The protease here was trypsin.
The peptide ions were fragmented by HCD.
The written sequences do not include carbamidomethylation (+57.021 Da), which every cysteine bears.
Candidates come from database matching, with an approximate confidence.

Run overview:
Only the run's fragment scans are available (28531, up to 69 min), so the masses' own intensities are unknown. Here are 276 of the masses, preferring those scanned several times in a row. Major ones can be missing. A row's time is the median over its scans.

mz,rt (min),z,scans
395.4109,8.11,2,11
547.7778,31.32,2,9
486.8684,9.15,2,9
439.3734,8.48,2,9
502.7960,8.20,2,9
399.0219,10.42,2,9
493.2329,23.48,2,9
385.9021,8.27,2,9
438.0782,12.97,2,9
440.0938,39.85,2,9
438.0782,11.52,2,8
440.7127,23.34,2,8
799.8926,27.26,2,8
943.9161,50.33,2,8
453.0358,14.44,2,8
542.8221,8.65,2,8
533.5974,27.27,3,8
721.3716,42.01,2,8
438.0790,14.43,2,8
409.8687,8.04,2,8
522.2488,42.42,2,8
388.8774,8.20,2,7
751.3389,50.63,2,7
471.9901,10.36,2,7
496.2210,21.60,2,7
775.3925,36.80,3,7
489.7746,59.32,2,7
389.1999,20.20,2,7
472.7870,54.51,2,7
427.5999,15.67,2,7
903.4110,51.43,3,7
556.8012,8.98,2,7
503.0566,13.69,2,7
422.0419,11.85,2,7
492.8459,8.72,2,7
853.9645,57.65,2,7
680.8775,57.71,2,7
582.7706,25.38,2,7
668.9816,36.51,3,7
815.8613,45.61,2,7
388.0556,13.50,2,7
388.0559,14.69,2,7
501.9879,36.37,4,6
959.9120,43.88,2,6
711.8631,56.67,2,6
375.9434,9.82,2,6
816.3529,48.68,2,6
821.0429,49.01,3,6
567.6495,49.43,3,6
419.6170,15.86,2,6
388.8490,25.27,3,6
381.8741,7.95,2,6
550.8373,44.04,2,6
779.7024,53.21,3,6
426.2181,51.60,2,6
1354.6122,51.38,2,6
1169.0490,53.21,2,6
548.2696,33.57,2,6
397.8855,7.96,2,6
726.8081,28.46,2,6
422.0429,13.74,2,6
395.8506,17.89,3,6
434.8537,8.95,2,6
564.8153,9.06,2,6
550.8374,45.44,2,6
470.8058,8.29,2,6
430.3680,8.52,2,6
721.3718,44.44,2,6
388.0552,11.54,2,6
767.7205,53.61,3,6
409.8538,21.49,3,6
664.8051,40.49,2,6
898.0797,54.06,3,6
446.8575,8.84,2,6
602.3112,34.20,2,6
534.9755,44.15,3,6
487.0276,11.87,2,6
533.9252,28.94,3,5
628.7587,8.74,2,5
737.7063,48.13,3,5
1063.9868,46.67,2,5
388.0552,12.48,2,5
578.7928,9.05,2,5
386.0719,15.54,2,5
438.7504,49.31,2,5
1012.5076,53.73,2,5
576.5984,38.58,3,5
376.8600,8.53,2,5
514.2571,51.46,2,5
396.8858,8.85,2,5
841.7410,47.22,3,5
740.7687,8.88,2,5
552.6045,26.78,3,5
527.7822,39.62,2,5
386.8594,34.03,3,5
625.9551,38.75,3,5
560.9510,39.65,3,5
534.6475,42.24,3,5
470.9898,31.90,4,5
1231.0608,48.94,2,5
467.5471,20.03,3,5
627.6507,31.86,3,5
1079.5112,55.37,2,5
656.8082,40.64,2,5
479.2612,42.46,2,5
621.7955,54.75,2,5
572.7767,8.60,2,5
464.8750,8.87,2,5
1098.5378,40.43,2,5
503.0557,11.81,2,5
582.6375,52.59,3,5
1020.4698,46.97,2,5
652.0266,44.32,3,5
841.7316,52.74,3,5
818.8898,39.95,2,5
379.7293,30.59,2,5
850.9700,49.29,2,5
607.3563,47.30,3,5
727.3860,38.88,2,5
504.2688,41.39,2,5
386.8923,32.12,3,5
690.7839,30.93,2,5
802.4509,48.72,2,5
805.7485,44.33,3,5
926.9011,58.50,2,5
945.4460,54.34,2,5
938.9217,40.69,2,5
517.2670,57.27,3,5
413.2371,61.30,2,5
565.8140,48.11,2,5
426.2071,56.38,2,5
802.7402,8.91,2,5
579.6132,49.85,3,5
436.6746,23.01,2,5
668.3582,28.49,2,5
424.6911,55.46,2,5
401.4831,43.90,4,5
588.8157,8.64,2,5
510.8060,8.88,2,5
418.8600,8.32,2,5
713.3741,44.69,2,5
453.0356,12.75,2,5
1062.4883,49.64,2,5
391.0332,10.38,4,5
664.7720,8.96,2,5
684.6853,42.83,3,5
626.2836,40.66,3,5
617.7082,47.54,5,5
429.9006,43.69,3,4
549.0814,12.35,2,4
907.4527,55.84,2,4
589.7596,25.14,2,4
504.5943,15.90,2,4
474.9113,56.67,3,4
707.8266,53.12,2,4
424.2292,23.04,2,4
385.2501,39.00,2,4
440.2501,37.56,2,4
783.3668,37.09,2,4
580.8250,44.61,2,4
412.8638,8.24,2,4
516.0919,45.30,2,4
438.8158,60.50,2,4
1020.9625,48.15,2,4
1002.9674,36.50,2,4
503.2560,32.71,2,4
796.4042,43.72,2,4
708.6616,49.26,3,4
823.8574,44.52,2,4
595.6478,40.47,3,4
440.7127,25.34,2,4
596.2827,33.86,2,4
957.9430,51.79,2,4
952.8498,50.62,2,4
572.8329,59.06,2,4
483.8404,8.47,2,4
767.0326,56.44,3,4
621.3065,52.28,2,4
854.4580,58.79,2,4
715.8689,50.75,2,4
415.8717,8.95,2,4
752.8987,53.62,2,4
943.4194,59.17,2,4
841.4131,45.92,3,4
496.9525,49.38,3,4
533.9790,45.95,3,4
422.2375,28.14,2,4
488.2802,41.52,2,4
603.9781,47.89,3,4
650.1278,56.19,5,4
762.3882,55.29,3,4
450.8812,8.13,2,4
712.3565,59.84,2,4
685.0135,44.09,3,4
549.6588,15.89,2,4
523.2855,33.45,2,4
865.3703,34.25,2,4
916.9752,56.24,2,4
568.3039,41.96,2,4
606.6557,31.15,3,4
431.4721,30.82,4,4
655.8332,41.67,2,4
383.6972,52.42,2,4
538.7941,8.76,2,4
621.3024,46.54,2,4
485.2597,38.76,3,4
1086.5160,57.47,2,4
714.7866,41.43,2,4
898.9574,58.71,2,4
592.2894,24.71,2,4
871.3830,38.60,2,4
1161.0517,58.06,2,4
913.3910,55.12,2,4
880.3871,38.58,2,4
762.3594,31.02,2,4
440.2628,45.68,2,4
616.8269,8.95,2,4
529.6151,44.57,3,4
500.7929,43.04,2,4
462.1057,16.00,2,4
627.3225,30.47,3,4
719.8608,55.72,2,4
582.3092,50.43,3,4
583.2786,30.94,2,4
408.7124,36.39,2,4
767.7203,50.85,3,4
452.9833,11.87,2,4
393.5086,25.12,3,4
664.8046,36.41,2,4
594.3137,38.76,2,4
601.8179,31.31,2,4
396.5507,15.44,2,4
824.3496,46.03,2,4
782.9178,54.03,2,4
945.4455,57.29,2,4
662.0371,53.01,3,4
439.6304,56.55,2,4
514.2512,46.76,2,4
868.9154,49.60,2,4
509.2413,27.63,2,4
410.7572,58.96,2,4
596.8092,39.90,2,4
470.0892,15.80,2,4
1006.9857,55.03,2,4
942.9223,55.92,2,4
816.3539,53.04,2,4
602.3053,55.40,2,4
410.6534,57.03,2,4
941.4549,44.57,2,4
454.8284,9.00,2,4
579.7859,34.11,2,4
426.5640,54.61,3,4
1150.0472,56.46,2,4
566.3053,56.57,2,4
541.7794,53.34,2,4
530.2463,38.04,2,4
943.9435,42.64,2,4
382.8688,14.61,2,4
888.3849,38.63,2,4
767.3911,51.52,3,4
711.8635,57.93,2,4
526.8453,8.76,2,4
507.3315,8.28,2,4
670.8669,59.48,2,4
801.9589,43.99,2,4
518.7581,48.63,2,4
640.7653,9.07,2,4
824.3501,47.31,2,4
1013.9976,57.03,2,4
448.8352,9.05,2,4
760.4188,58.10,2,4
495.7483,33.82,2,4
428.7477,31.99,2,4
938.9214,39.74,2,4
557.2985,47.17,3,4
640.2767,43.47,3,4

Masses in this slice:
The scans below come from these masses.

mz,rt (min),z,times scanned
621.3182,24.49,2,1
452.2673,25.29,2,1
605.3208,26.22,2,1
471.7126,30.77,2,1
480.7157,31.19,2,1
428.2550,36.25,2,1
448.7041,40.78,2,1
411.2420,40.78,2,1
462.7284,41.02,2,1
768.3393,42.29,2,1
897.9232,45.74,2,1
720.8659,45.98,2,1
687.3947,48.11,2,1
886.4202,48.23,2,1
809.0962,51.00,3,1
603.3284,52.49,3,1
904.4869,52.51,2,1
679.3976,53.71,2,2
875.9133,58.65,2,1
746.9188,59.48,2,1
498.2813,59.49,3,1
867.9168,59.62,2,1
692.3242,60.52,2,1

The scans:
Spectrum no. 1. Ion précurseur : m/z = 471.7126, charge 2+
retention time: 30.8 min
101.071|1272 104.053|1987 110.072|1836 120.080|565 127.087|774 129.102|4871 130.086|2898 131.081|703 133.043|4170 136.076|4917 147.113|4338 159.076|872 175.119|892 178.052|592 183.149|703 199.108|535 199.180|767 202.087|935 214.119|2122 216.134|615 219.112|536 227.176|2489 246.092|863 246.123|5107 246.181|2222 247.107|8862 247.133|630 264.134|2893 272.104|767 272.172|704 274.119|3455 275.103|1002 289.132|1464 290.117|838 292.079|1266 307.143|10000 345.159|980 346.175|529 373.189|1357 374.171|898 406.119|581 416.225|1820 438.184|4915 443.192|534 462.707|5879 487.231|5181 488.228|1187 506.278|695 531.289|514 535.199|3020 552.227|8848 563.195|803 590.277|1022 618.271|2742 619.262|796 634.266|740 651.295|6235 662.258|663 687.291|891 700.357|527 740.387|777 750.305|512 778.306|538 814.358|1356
Candidate peptides:
1. QYVNMCK (prob. 0.99)
Labelled peaks: 101.07 [a1], 104.05 [imm M], 129.10 [y1-18], 130.09 [y1-17], 133.04 [imm C(cam)], 136.08 [imm Y], 147.11 [y1], 214.12 [internal VN], 246.09 [internal NM], 264.13 [a2], 274.12 [b2-18], 275.10 [b2-17], 289.13 [y2-18], 290.12 [y2-17], 292.08 [internal MC], 307.14 [y2], 345.16 [internal VNM], 373.19 [b3-18], 374.17 [b3-17], 406.12 [internal NMC], 438.18 [y3], 462.71 [parent-18(2+)], 487.23 [b4-18], 535.20 [y4-17], 552.23 [y4], 618.27 [b5-18], 634.27 [y5-17], 651.30 [y5], 778.31 [b6-18], 814.36 [y6]

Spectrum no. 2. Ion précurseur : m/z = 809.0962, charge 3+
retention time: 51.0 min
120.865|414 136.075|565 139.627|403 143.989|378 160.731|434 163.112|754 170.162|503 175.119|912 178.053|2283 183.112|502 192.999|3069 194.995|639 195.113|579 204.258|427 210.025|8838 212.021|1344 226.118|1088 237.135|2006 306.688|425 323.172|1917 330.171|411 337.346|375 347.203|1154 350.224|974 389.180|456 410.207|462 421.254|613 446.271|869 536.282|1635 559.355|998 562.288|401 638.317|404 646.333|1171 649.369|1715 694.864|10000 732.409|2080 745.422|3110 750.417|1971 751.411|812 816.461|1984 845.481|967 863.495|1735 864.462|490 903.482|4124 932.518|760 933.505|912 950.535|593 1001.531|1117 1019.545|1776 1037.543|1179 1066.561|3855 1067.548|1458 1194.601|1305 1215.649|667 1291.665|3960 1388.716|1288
Candidate peptides:
1. VHIADITLSSPPQYSAGELVATR (prob. 0.99)
Labelled peaks: 136.08 [imm Y], 175.12 [y1], 195.11 [internal PP], 226.12 [internal PQ], 237.14 [b2], 323.17 [internal PPQ], 330.17 [y3-17], 347.20 [y3], 350.22 [b3], 389.18 [internal PQY], 421.25 [b4], 446.27 [y4], 536.28 [b5], 559.36 [y5], 646.33 [y12(2+)], 649.37 [b6], 694.86 [y13(2+)], 732.41 [b7-18], 745.42 [y7], 750.42 [b7], 816.46 [y8], 845.48 [b8-18], 863.50 [b8], 903.48 [y9], 932.52 [b9-18], 950.54 [b9], 1019.55 [b10-18], 1037.54 [b10], 1066.56 [y10], 1194.60 [y11], 1291.67 [y12], 1388.72 [y13]

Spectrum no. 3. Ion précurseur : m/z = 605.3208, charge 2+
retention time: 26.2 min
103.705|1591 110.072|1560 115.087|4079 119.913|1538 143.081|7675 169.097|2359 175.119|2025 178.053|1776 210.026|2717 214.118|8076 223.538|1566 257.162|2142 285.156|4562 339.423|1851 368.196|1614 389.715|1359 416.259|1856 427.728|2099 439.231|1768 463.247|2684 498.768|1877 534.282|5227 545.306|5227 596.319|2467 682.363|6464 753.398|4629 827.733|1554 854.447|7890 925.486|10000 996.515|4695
Candidate peptides:
1. AAAAATAHEAVAR (prob. 0.99)
Labelled peaks: 110.07 [imm H], 115.09 [a2], 143.08 [b2], 175.12 [y1], 214.12 [b3], 257.16 [a4], 285.16 [b4], 368.20 [y7-18(2+)], 416.26 [y4], 427.73 [y8(2+)], 439.23 [b6-18], 463.25 [y9(2+)], 498.77 [y10(2+)], 534.28 [y11(2+)], 545.31 [y5], 596.32 [parent-18(2+)], 682.36 [y6], 753.40 [y7], 854.45 [y8], 925.49 [y9], 996.52 [y10]

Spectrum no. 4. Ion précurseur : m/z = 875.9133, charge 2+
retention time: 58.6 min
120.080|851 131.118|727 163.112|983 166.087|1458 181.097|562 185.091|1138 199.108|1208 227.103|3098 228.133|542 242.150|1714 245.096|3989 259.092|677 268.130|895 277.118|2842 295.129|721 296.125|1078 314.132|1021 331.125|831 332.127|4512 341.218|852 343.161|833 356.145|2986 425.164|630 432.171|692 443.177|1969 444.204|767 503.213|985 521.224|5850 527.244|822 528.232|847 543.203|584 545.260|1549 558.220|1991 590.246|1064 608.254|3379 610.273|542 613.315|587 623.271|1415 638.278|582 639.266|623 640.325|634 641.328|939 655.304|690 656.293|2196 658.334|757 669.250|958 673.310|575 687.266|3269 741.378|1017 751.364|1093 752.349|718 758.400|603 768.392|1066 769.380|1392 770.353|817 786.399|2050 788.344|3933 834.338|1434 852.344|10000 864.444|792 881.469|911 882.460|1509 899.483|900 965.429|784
Candidate peptides:
1. LQTTDNLLPM(ox)SPEEF (prob. 0.99)
Labelled peaks: 120.08 [imm F], 166.09 [y1], 185.09 [internal SP], 199.11 [internal PE-28], 227.10 [internal PE], 228.13 [internal NL], 242.15 [b2], 245.10 [internal PM(ox)], 259.09 [internal EE], 277.12 [y2-18], 295.13 [y2], 296.13 [internal SPE-18], 314.13 [internal SPE], 331.13 [internal TDN], 332.13 [internal PM(ox)S], 341.22 [internal NLL], 343.16 [internal DNL], 356.15 [internal PEE], 432.17 [internal TTDN], 443.18 [internal SPEE], 503.21 [y4-18], 521.22 [y4], 558.22 [internal PM(ox)SPE], 590.25 [y5-18], 608.25 [y5], 655.30 [b6-18], 656.29 [b6-17], 673.31 [b6], 687.27 [internal PM(ox)SPEE], 758.40 [a7], 768.39 [b7-18], 769.38 [b7-17], 786.40 [b7], 788.34 [y7-64], 834.34 [y7-18], 852.34 [y7], 881.47 [b8-18], 882.46 [b8-17], 899.48 [b8], 965.43 [y8]

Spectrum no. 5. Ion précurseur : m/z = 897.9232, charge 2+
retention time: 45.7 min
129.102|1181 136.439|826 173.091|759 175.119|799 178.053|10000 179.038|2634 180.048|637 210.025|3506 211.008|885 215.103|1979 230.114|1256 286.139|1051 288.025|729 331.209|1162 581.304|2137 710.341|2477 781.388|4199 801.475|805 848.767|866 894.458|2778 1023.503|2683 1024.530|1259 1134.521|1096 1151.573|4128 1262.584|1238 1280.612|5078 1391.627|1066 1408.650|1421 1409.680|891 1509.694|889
Candidate peptides:
1. VDATQEQELAESYGVR (prob. 0.90)
Labelled peaks: 173.09 [internal AT], 175.12 [y1], 215.10 [b2], 230.11 [internal TQ], 286.14 [b3], 331.21 [y3], 581.30 [y5], 710.34 [y6], 781.39 [y7], 894.46 [y8], 1023.50 [y9], 1134.52 [y10-17], 1151.57 [y10], 1262.58 [y11-18], 1280.61 [y11], 1391.63 [y12-17], 1408.65 [y12], 1509.69 [y13]

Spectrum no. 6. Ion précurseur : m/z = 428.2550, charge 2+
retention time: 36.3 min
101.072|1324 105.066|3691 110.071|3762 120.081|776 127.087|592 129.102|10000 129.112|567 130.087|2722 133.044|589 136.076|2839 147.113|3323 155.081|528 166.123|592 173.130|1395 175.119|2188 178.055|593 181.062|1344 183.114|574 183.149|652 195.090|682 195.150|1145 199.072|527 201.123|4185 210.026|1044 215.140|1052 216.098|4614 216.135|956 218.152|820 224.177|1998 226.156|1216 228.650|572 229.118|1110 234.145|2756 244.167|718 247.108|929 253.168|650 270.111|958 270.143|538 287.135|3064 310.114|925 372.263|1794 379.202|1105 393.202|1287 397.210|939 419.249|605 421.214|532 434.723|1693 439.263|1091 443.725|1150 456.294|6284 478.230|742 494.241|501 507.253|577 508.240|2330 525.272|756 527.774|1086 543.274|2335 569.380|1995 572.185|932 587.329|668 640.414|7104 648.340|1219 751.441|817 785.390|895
Candidate peptides:
1. SQALPLAR (prob. 0.65)
Labelled peaks: 101.07 [imm Q], 129.11 [imm R], 175.12 [y1], 199.07 [b2-17], 216.10 [b2], 228.65 [y4(2+)], 270.11 [b3-17], 287.14 [b3], 419.25 [parent-18(2+)], 439.26 [y4-17], 456.29 [y4], 569.38 [y5], 640.41 [y6], 751.44 [y7-17]
Likely interfering peptide: KYADIGHTVSLQYSK (4+), giving 147.11 [y1], 234.15 [y2], 397.21 [y3], 478.23 [b4], 648.34 [b6], 785.39 [b7]

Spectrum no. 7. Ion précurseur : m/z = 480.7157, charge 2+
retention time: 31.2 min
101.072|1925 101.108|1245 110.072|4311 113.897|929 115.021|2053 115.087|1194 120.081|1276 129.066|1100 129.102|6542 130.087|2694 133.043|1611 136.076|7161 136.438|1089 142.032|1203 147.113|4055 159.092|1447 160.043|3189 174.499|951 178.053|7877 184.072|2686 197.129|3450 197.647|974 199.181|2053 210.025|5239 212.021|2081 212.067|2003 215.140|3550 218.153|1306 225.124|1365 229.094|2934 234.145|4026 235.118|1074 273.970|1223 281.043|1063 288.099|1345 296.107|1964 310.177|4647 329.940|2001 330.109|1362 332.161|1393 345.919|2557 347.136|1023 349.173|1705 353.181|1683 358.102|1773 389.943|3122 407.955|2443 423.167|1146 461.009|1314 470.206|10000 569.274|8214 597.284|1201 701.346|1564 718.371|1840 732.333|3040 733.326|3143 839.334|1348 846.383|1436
Candidate peptides:
1. NNYVCYK (prob. 0.99)
Labelled peaks: 101.11 [imm K], 129.10 [y1-18], 130.09 [y1-17], 133.04 [imm C(cam)], 136.08 [imm Y], 147.11 [y1], 212.07 [b2-17], 229.09 [b2], 310.18 [y2], 423.17 [internal YVC], 470.21 [y3], 569.27 [y4], 732.33 [y5], 846.38 [y6]

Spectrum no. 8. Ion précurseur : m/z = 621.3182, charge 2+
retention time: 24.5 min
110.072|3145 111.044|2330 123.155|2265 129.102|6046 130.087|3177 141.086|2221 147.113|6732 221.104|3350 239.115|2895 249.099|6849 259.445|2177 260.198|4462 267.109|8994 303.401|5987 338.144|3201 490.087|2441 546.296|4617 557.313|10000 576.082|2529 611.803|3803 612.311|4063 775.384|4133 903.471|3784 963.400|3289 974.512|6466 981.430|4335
Candidate peptides:
1. EHAKGEEAEIK with an M+1 precursor (prob. 0.90)
Labelled peaks: 110.07 [imm H], 129.10 [y1-18], 130.09 [y1-17], 147.11 [y1], 239.12 [a2], 249.10 [b2-18], 260.20 [y2], 267.11 [b2], 338.14 [b3], 611.80 [parent-18(2+)], 775.38 [y7], 903.47 [y8], 974.51 [y9], 981.43 [b9]

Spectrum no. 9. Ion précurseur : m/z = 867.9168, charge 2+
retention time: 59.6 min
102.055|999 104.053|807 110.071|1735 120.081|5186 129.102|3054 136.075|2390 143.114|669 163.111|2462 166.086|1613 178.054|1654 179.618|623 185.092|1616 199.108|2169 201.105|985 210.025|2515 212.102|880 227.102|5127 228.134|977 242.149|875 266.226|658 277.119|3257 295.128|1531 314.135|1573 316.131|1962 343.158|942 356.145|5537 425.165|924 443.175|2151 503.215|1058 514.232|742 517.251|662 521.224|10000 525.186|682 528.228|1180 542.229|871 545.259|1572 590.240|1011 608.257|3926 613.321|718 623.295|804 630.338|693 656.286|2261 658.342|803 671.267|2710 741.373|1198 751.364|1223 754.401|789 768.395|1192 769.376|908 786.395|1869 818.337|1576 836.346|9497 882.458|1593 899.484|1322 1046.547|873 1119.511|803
Relative to scan 4, the neutral mass is about 15.99 Da lighter. Shared peaks include scan 4's b2, b7, b8, y1, y2, y4 and y5. Shifted by that mass: scan 4's y7 to 836.35.
Candidate peptides:
1. LQTTDNLLPMSPEEF (prob. 0.99)
Labelled peaks: 102.06 [imm E], 104.05 [imm M], 120.08 [imm F], 166.09 [y1], 185.09 [internal SP], 199.11 [internal PE-28], 227.10 [internal PE], 228.13 [internal NL], 242.15 [b2], 277.12 [y2-18], 295.13 [y2], 314.14 [internal SPE], 316.13 [internal PMS], 343.16 [internal DNL], 356.15 [internal PEE], 443.18 [internal SPEE], 503.22 [y4-18], 521.22 [y4], 542.23 [internal PMSPE], 590.24 [y5-18], 608.26 [y5], 656.29 [b6-17], 671.27 [internal PMSPEE], 768.40 [b7-18], 769.38 [b7-17], 786.40 [b7], 818.34 [y7-18], 836.35 [y7], 882.46 [b8-17], 899.48 [b8]

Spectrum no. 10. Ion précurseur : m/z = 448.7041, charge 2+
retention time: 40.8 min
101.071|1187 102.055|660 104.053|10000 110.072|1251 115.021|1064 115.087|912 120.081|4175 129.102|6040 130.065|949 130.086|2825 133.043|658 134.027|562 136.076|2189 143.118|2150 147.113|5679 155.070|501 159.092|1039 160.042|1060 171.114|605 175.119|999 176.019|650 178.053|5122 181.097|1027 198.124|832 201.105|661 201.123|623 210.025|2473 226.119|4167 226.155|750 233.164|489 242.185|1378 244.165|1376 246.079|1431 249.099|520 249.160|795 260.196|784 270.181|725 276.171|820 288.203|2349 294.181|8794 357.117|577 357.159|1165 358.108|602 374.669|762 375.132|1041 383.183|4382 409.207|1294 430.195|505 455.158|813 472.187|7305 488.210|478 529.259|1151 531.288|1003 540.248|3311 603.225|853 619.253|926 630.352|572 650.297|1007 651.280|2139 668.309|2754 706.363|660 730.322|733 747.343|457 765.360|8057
Candidate peptides:
1. MPQMDFK (prob. 0.99)
Labelled peaks: 101.07 [imm Q], 104.05 [imm M], 120.08 [imm F], 129.10 [y1-18], 130.09 [y1-17], 147.11 [y1], 198.12 [internal PQ-28], 201.11 [a2], 226.12 [internal PQ], 276.17 [y2-18], 294.18 [y2], 357.16 [b3], 374.67 [y6-17(2+)], 375.13 [internal QMD], 383.18 [y6(2+)], 409.21 [y3], 472.19 [internal PQMD], 540.25 [y4], 603.23 [b5], 619.25 [internal PQMDF], 650.30 [y5-18], 651.28 [y5-17], 668.31 [y5], 747.34 [y6-18], 765.36 [y6]

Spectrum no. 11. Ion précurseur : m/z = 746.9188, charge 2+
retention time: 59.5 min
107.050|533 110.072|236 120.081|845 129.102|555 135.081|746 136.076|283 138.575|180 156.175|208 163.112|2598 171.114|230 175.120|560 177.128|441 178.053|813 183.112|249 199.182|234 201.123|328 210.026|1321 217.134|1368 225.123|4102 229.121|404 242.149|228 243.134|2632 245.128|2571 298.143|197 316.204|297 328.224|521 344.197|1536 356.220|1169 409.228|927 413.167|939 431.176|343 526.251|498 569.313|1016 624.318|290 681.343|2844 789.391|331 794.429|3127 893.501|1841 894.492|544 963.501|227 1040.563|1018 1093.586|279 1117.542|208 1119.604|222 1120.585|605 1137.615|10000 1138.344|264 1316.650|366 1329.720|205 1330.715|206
Candidate peptides:
1. (ac)-SLLPFVLGNTPHR (prob. 0.99)
Labelled peaks: 110.07 [imm H], 120.08 [imm F], 171.11 [internal LG], 175.12 [y1], 217.13 [internal PF-28], 225.12 [b2-18], 243.13 [b2], 245.13 [internal PF], 328.22 [a3], 344.20 [internal PFV], 356.22 [b3], 409.23 [y3], 569.31 [y10(2+)], 624.32 [y5], 681.34 [y6], 794.43 [y7], 893.50 [y8], 1040.56 [y9], 1119.60 [y10-18], 1120.59 [y10-17], 1137.62 [y10]

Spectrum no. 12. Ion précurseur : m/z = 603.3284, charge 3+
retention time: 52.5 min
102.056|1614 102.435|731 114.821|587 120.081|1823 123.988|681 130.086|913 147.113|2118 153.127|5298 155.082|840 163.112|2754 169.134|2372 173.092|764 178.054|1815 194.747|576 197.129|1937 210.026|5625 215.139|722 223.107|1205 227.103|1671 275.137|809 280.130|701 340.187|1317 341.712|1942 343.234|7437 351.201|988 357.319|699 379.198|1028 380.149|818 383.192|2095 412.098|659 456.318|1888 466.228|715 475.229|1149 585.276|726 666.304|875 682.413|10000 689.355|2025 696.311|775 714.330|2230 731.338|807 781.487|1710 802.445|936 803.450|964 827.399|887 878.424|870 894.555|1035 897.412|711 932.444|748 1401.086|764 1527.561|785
Candidate peptides:
1. EAPVADTTEIVPEIPVK (prob. 0.90)
Labelled peaks: 102.06 [a1], 130.09 [y1-17], 147.11 [y1], 173.09 [a2], 280.13 [b3-18], 340.19 [internal PEI], 341.71 [y6(2+)], 343.23 [y3], 379.20 [b4-18], 383.19 [internal PVAD], 456.32 [y4], 666.30 [b7-18], 682.41 [y6], 781.49 [y7], 894.56 [y8]

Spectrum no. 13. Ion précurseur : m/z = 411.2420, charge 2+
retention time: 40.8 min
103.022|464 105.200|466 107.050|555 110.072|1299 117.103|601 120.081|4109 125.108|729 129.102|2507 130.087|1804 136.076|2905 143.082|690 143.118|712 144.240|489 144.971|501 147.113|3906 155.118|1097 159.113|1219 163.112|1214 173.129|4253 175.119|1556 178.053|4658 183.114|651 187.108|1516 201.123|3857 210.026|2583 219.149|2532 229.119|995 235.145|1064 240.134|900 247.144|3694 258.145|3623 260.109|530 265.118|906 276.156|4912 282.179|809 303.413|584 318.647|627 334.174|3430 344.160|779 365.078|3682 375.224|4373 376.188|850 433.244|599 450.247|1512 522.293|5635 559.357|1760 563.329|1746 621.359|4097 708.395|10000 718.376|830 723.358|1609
Candidate peptides:
1. LSVFVEK (prob. 0.98)
Labelled peaks: 120.08 [imm F], 129.10 [y1-18], 130.09 [y1-17], 147.11 [y1], 159.11 [internal SV-28], 173.13 [a2], 183.11 [b2-18], 187.11 [internal SV], 201.12 [b2], 219.15 [internal VF-28], 229.12 [internal VE], 247.14 [internal VF], 258.15 [y2-18], 276.16 [y2], 282.18 [b3-18], 334.17 [internal SVF], 375.22 [y3], 376.19 [internal FVE], 433.24 [internal SVFV], 522.29 [y4], 621.36 [y5], 708.40 [y6]

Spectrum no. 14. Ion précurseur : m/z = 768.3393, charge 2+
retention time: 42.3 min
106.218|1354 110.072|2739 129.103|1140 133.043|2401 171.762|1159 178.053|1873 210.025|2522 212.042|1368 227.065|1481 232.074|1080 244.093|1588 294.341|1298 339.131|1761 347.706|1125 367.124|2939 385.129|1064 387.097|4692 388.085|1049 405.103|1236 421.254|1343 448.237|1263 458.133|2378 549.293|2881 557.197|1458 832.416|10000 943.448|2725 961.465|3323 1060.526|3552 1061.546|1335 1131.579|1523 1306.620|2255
Candidate peptides:
1. EDCAVEPWTTEAK (prob. 0.99)
Labelled peaks: 129.10 [y1-18], 133.04 [imm C(cam)], 227.07 [b2-18], 232.07 [internal CA], 387.10 [b3-18], 405.10 [b3], 448.24 [y4], 458.13 [b4-18], 549.29 [y5], 557.20 [b5-18], 832.42 [y7], 943.45 [y8-18], 961.47 [y8], 1060.53 [y9], 1131.58 [y10]

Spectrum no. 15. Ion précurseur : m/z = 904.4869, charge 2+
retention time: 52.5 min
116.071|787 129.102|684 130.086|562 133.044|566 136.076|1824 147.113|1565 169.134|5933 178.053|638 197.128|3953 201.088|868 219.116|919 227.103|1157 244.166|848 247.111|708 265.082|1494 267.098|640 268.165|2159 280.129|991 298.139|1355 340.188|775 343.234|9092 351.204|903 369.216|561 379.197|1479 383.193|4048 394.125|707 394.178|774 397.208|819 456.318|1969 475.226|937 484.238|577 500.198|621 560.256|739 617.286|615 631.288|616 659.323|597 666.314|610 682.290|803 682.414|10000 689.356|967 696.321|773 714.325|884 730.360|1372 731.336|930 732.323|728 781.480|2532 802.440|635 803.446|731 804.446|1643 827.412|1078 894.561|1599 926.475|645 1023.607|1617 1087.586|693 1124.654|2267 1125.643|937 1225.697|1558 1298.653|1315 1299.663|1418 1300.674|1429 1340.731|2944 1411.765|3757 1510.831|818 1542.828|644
Same neutral mass as scan 12, at another charge and at about the same time. The peaks in common include scan 12's y1, y3, y4, y6, y7 and y8.
Candidate peptides:
1. EAPVADTTEIVPEIPVK (prob. 0.99)
Labelled peaks: 129.10 [y1-18], 130.09 [y1-17], 147.11 [y1], 169.13 [internal PV-28], 197.13 [internal PV], 201.09 [b2], 227.10 [internal PE], 268.17 [internal APV], 280.13 [b3-18], 298.14 [b3], 340.19 [internal PEI], 343.23 [y3], 379.20 [b4-18], 383.19 [internal PVAD], 397.21 [b4], 456.32 [y4], 484.24 [internal PVADT], 666.31 [b7-18], 682.41 [y6], 781.48 [y7], 804.45 [y15(2+)], 894.56 [y8], 1023.61 [y9], 1124.65 [y10], 1225.70 [y11], 1340.73 [y12], 1411.77 [y13], 1510.83 [y14]

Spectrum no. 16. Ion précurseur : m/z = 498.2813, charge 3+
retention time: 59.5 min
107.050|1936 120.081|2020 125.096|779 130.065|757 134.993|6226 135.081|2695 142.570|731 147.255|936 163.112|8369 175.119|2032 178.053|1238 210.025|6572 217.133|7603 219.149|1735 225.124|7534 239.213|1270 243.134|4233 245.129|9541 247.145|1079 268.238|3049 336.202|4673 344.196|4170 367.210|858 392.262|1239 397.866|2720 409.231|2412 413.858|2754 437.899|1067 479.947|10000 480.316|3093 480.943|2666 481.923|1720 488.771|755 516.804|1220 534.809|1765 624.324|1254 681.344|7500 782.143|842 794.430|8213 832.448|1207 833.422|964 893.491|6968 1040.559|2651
Same neutral mass as scan 11, at another charge and at about the same time. The peaks in common include that scan's b2, y1, y3, y5, y6, y7, y8 and y9.
Candidate peptides:
1. (ac)-SLLPFVLGNTPHR (prob. 0.99)
Labelled peaks: 120.08 [imm F], 175.12 [y1], 225.12 [b2-18], 243.13 [b2], 344.20 [internal PFV], 409.23 [y3], 624.32 [y5], 681.34 [y6], 794.43 [y7], 893.49 [y8], 1040.56 [y9]

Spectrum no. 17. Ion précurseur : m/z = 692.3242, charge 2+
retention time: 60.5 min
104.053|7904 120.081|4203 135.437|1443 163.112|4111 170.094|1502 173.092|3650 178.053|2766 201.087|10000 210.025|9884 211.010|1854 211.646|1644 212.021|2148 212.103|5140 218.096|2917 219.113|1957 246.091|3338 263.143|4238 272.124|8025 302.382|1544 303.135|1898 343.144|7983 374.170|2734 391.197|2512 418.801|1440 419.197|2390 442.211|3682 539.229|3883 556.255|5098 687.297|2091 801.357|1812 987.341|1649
Candidate peptides: no reliable match

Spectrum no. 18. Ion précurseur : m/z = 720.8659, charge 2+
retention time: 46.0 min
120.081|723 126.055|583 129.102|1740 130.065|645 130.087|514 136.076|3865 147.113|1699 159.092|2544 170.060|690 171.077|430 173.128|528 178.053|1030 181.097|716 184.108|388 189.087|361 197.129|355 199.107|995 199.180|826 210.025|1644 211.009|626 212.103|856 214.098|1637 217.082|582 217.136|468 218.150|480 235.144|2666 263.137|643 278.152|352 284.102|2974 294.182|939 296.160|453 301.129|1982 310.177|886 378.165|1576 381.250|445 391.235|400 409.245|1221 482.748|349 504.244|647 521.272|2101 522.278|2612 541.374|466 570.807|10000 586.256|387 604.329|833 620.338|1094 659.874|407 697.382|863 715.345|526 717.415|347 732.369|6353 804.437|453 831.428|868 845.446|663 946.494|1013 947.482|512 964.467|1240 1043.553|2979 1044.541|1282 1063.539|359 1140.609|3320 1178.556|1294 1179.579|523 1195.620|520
Candidate peptides:
1. WNPPTIPNPNYK (prob. 0.99)
Labelled peaks: 129.10 [y1-18], 130.09 [y1-17], 136.08 [imm Y], 147.11 [y1], 159.09 [imm W], 181.10 [internal PT-18], 184.11 [internal NP-28], 199.11 [internal PT], 212.10 [internal NP], 278.15 [internal PPT-18], 284.10 [b2-17], 296.16 [internal PPT], 301.13 [b2], 310.18 [y2], 409.25 [internal PPTI], 504.24 [y4-17], 521.27 [y4], 522.28 [y9(2+)], 570.81 [y10(2+)], 620.34 [internal PPTIPN], 715.35 [y6-17], 732.37 [y6], 845.45 [y7], 946.49 [y8], 1043.55 [y9], 1140.61 [y10]
Likely interfering peptide: YVDVCSISELQK (2+), giving 263.14 [b2], 378.17 [b3], 604.33 [y5], 717.42 [y6], 1063.54 [y9]

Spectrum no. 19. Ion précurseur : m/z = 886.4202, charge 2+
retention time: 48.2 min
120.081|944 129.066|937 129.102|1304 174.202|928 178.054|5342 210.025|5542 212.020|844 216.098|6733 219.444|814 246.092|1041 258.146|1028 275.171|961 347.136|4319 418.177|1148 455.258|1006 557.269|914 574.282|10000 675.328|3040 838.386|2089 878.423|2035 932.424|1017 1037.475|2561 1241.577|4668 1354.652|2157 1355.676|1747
Candidate peptides:
1. TNMALGFAQYTPSDQK (prob. 0.99)
Labelled peaks: 120.08 [imm F], 129.10 [y1-18], 216.10 [b2], 246.09 [internal NM], 258.15 [y2-17], 275.17 [y2], 347.14 [b3], 418.18 [b4], 574.28 [y5], 675.33 [y6], 838.39 [y7], 1037.48 [y9], 1241.58 [y11], 1354.65 [y12]

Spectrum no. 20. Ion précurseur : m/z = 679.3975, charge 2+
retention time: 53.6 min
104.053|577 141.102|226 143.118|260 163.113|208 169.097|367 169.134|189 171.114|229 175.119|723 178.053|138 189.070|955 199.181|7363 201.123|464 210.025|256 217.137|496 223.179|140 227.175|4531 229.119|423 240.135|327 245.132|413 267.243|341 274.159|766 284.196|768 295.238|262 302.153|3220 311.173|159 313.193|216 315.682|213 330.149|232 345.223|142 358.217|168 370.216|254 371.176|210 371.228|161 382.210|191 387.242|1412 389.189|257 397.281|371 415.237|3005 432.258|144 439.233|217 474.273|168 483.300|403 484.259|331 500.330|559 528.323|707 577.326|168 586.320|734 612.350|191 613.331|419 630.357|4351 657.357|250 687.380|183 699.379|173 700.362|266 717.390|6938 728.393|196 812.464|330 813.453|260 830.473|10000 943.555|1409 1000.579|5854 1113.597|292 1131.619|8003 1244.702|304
Candidate peptides:
1. IIMGILSPTSGIR (prob. 0.99)
Labelled peaks: 104.05 [imm M], 143.12 [internal GI-28], 171.11 [internal GI], 175.12 [y1], 189.07 [internal MG], 199.18 [a2], 201.12 [internal LS], 217.14 [internal IM-28], 227.18 [b2], 245.13 [internal IM], 284.20 [internal GIL], 302.15 [internal IMG], 315.68 [y6(2+)], 345.22 [y3], 358.22 [b3], 371.23 [internal GILS], 387.24 [a4], 415.24 [b4], 432.26 [y4], 500.33 [a5], 528.32 [b5], 612.35 [y6-18], 613.33 [y6-17], 630.36 [y6], 699.38 [y7-18], 700.36 [y7-17], 717.39 [y7], 812.46 [y8-18], 813.45 [y8-17], 830.47 [y8], 943.56 [y9], 1000.58 [y10], 1131.62 [y11], 1244.70 [y12]

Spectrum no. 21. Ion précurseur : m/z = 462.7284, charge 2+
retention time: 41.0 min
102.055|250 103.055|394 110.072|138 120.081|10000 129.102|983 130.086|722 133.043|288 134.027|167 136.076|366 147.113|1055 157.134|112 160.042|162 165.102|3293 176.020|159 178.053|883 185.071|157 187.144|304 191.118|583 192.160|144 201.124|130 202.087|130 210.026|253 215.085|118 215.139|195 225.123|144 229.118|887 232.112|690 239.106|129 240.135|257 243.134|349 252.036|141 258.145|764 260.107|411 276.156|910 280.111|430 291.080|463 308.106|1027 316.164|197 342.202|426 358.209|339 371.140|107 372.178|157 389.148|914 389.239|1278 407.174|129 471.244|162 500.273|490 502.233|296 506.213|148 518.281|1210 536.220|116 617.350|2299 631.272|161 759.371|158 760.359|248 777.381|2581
Candidate peptides:
1. FCVELEK (prob. 0.99)
Labelled peaks: 102.06 [imm E], 120.08 [imm F], 129.10 [y1-18], 130.09 [y1-17], 133.04 [imm C(cam)], 147.11 [y1], 201.12 [internal VE-28], 215.14 [internal EL-28], 225.12 [internal EL-18], 229.12 [internal VE], 232.11 [internal CV-28], 243.13 [internal EL], 258.15 [y2-18], 260.11 [internal CV], 276.16 [y2], 280.11 [a2], 308.11 [b2], 342.20 [internal VEL], 371.14 [internal CVE-18], 372.18 [internal ELE], 389.15 [internal CVE], 389.24 [y3], 407.17 [b3], 471.24 [internal VELE], 500.27 [y4-18], 502.23 [internal CVEL], 518.28 [y4], 536.22 [b4], 617.35 [y5], 759.37 [y6-18], 760.36 [y6-17], 777.38 [y6]

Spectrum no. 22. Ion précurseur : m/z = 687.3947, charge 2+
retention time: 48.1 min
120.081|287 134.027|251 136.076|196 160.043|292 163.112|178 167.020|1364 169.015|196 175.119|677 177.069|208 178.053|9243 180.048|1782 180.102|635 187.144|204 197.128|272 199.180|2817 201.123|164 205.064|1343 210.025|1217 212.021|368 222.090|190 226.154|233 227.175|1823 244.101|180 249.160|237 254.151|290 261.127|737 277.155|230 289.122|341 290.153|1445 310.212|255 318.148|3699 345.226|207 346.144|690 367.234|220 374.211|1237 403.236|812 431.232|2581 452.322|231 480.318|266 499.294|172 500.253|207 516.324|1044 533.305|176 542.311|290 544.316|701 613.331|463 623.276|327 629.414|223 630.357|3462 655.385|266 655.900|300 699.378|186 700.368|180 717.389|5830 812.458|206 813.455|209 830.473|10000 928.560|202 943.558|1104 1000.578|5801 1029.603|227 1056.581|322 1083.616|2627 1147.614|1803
Against scan 20, this peptide measures about 15.99 Da heavier. The peaks in common include scan 20's b2, y1, y3, y6, y7, y8, y9 and y10. Moved by the same mass: that scan's b3 to 374.21, b4 to 431.23, b5 to 544.32, y11 to 1147.61.
Candidate peptides:
1. IIM(ox)GILSPTSGIR (prob. 0.99)
Labelled peaks: 175.12 [y1], 177.07 [internal M(ox)G-28], 199.18 [a2], 201.12 [internal LS], 205.06 [internal M(ox)G], 227.18 [b2], 261.13 [internal IM(ox)], 310.21 [b3-64], 318.15 [internal IM(ox)G], 345.23 [y3], 367.23 [b4-64], 374.21 [b3], 403.24 [a4], 431.23 [b4], 480.32 [b5-64], 516.32 [a5], 533.31 [y5], 544.32 [b5], 613.33 [y6-17], 630.36 [y6], 699.38 [y7-18], 700.37 [y7-17], 717.39 [y7], 812.46 [y8-18], 813.46 [y8-18 isotope], 830.47 [y8], 943.56 [y9], 1000.58 [y10], 1083.62 [y11-64], 1147.61 [y11]

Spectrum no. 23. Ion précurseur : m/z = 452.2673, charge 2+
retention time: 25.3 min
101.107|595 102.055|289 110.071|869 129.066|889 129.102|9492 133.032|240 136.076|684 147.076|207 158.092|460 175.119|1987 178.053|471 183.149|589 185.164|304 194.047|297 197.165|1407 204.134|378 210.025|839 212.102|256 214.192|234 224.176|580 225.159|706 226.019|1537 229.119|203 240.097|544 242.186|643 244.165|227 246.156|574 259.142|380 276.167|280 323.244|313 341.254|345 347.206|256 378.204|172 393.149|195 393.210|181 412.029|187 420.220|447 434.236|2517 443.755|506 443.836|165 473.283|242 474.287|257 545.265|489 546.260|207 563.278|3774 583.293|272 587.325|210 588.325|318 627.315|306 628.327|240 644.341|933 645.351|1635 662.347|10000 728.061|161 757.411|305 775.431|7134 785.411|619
Candidate peptides:
1. KLVESATR (prob. 0.99)
Labelled peaks: 101.11 [a1], 102.06 [imm E], 158.09 [y1-17], 175.12 [y1], 214.19 [a2], 224.18 [b2-18], 225.16 [b2-17], 229.12 [internal VE], 242.19 [b2], 259.14 [y2-17], 276.17 [y2], 323.24 [b3-18], 341.25 [b3], 347.21 [y3], 434.24 [y4], 443.76 [parent-17(2+)], 545.27 [y5-18], 563.28 [y5], 644.34 [y6-18], 662.35 [y6], 775.43 [y7]

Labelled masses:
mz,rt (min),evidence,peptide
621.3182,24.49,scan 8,EHAKGEEAEIK with an M+1 precursor
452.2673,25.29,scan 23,KLVESATR
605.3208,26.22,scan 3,AAAAATAHEAVAR
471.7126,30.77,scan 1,QYVNMCK
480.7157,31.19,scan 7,NNYVCYK
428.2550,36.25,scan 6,SQALPLAR (uncertain)
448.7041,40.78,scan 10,MPQMDFK
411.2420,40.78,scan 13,LSVFVEK
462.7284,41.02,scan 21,FCVELEK
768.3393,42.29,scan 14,EDCAVEPWTTEAK
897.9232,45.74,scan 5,VDATQEQELAESYGVR
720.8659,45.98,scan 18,WNPPTIPNPNYK
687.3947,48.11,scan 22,IIM(ox)GILSPTSGIR
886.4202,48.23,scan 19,TNMALGFAQYTPSDQK
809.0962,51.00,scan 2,VHIADITLSSPPQYSAGELVATR
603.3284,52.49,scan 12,EAPVADTTEIVPEIPVK
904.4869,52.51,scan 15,EAPVADTTEIVPEIPVK
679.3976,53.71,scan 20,IIMGILSPTSGIR
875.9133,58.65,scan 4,LQTTDNLLPM(ox)SPEEF
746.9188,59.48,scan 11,(ac)-SLLPFVLGNTPHR
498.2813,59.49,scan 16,(ac)-SLLPFVLGNTPHR
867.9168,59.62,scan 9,LQTTDNLLPMSPEEF
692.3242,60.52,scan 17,not assigned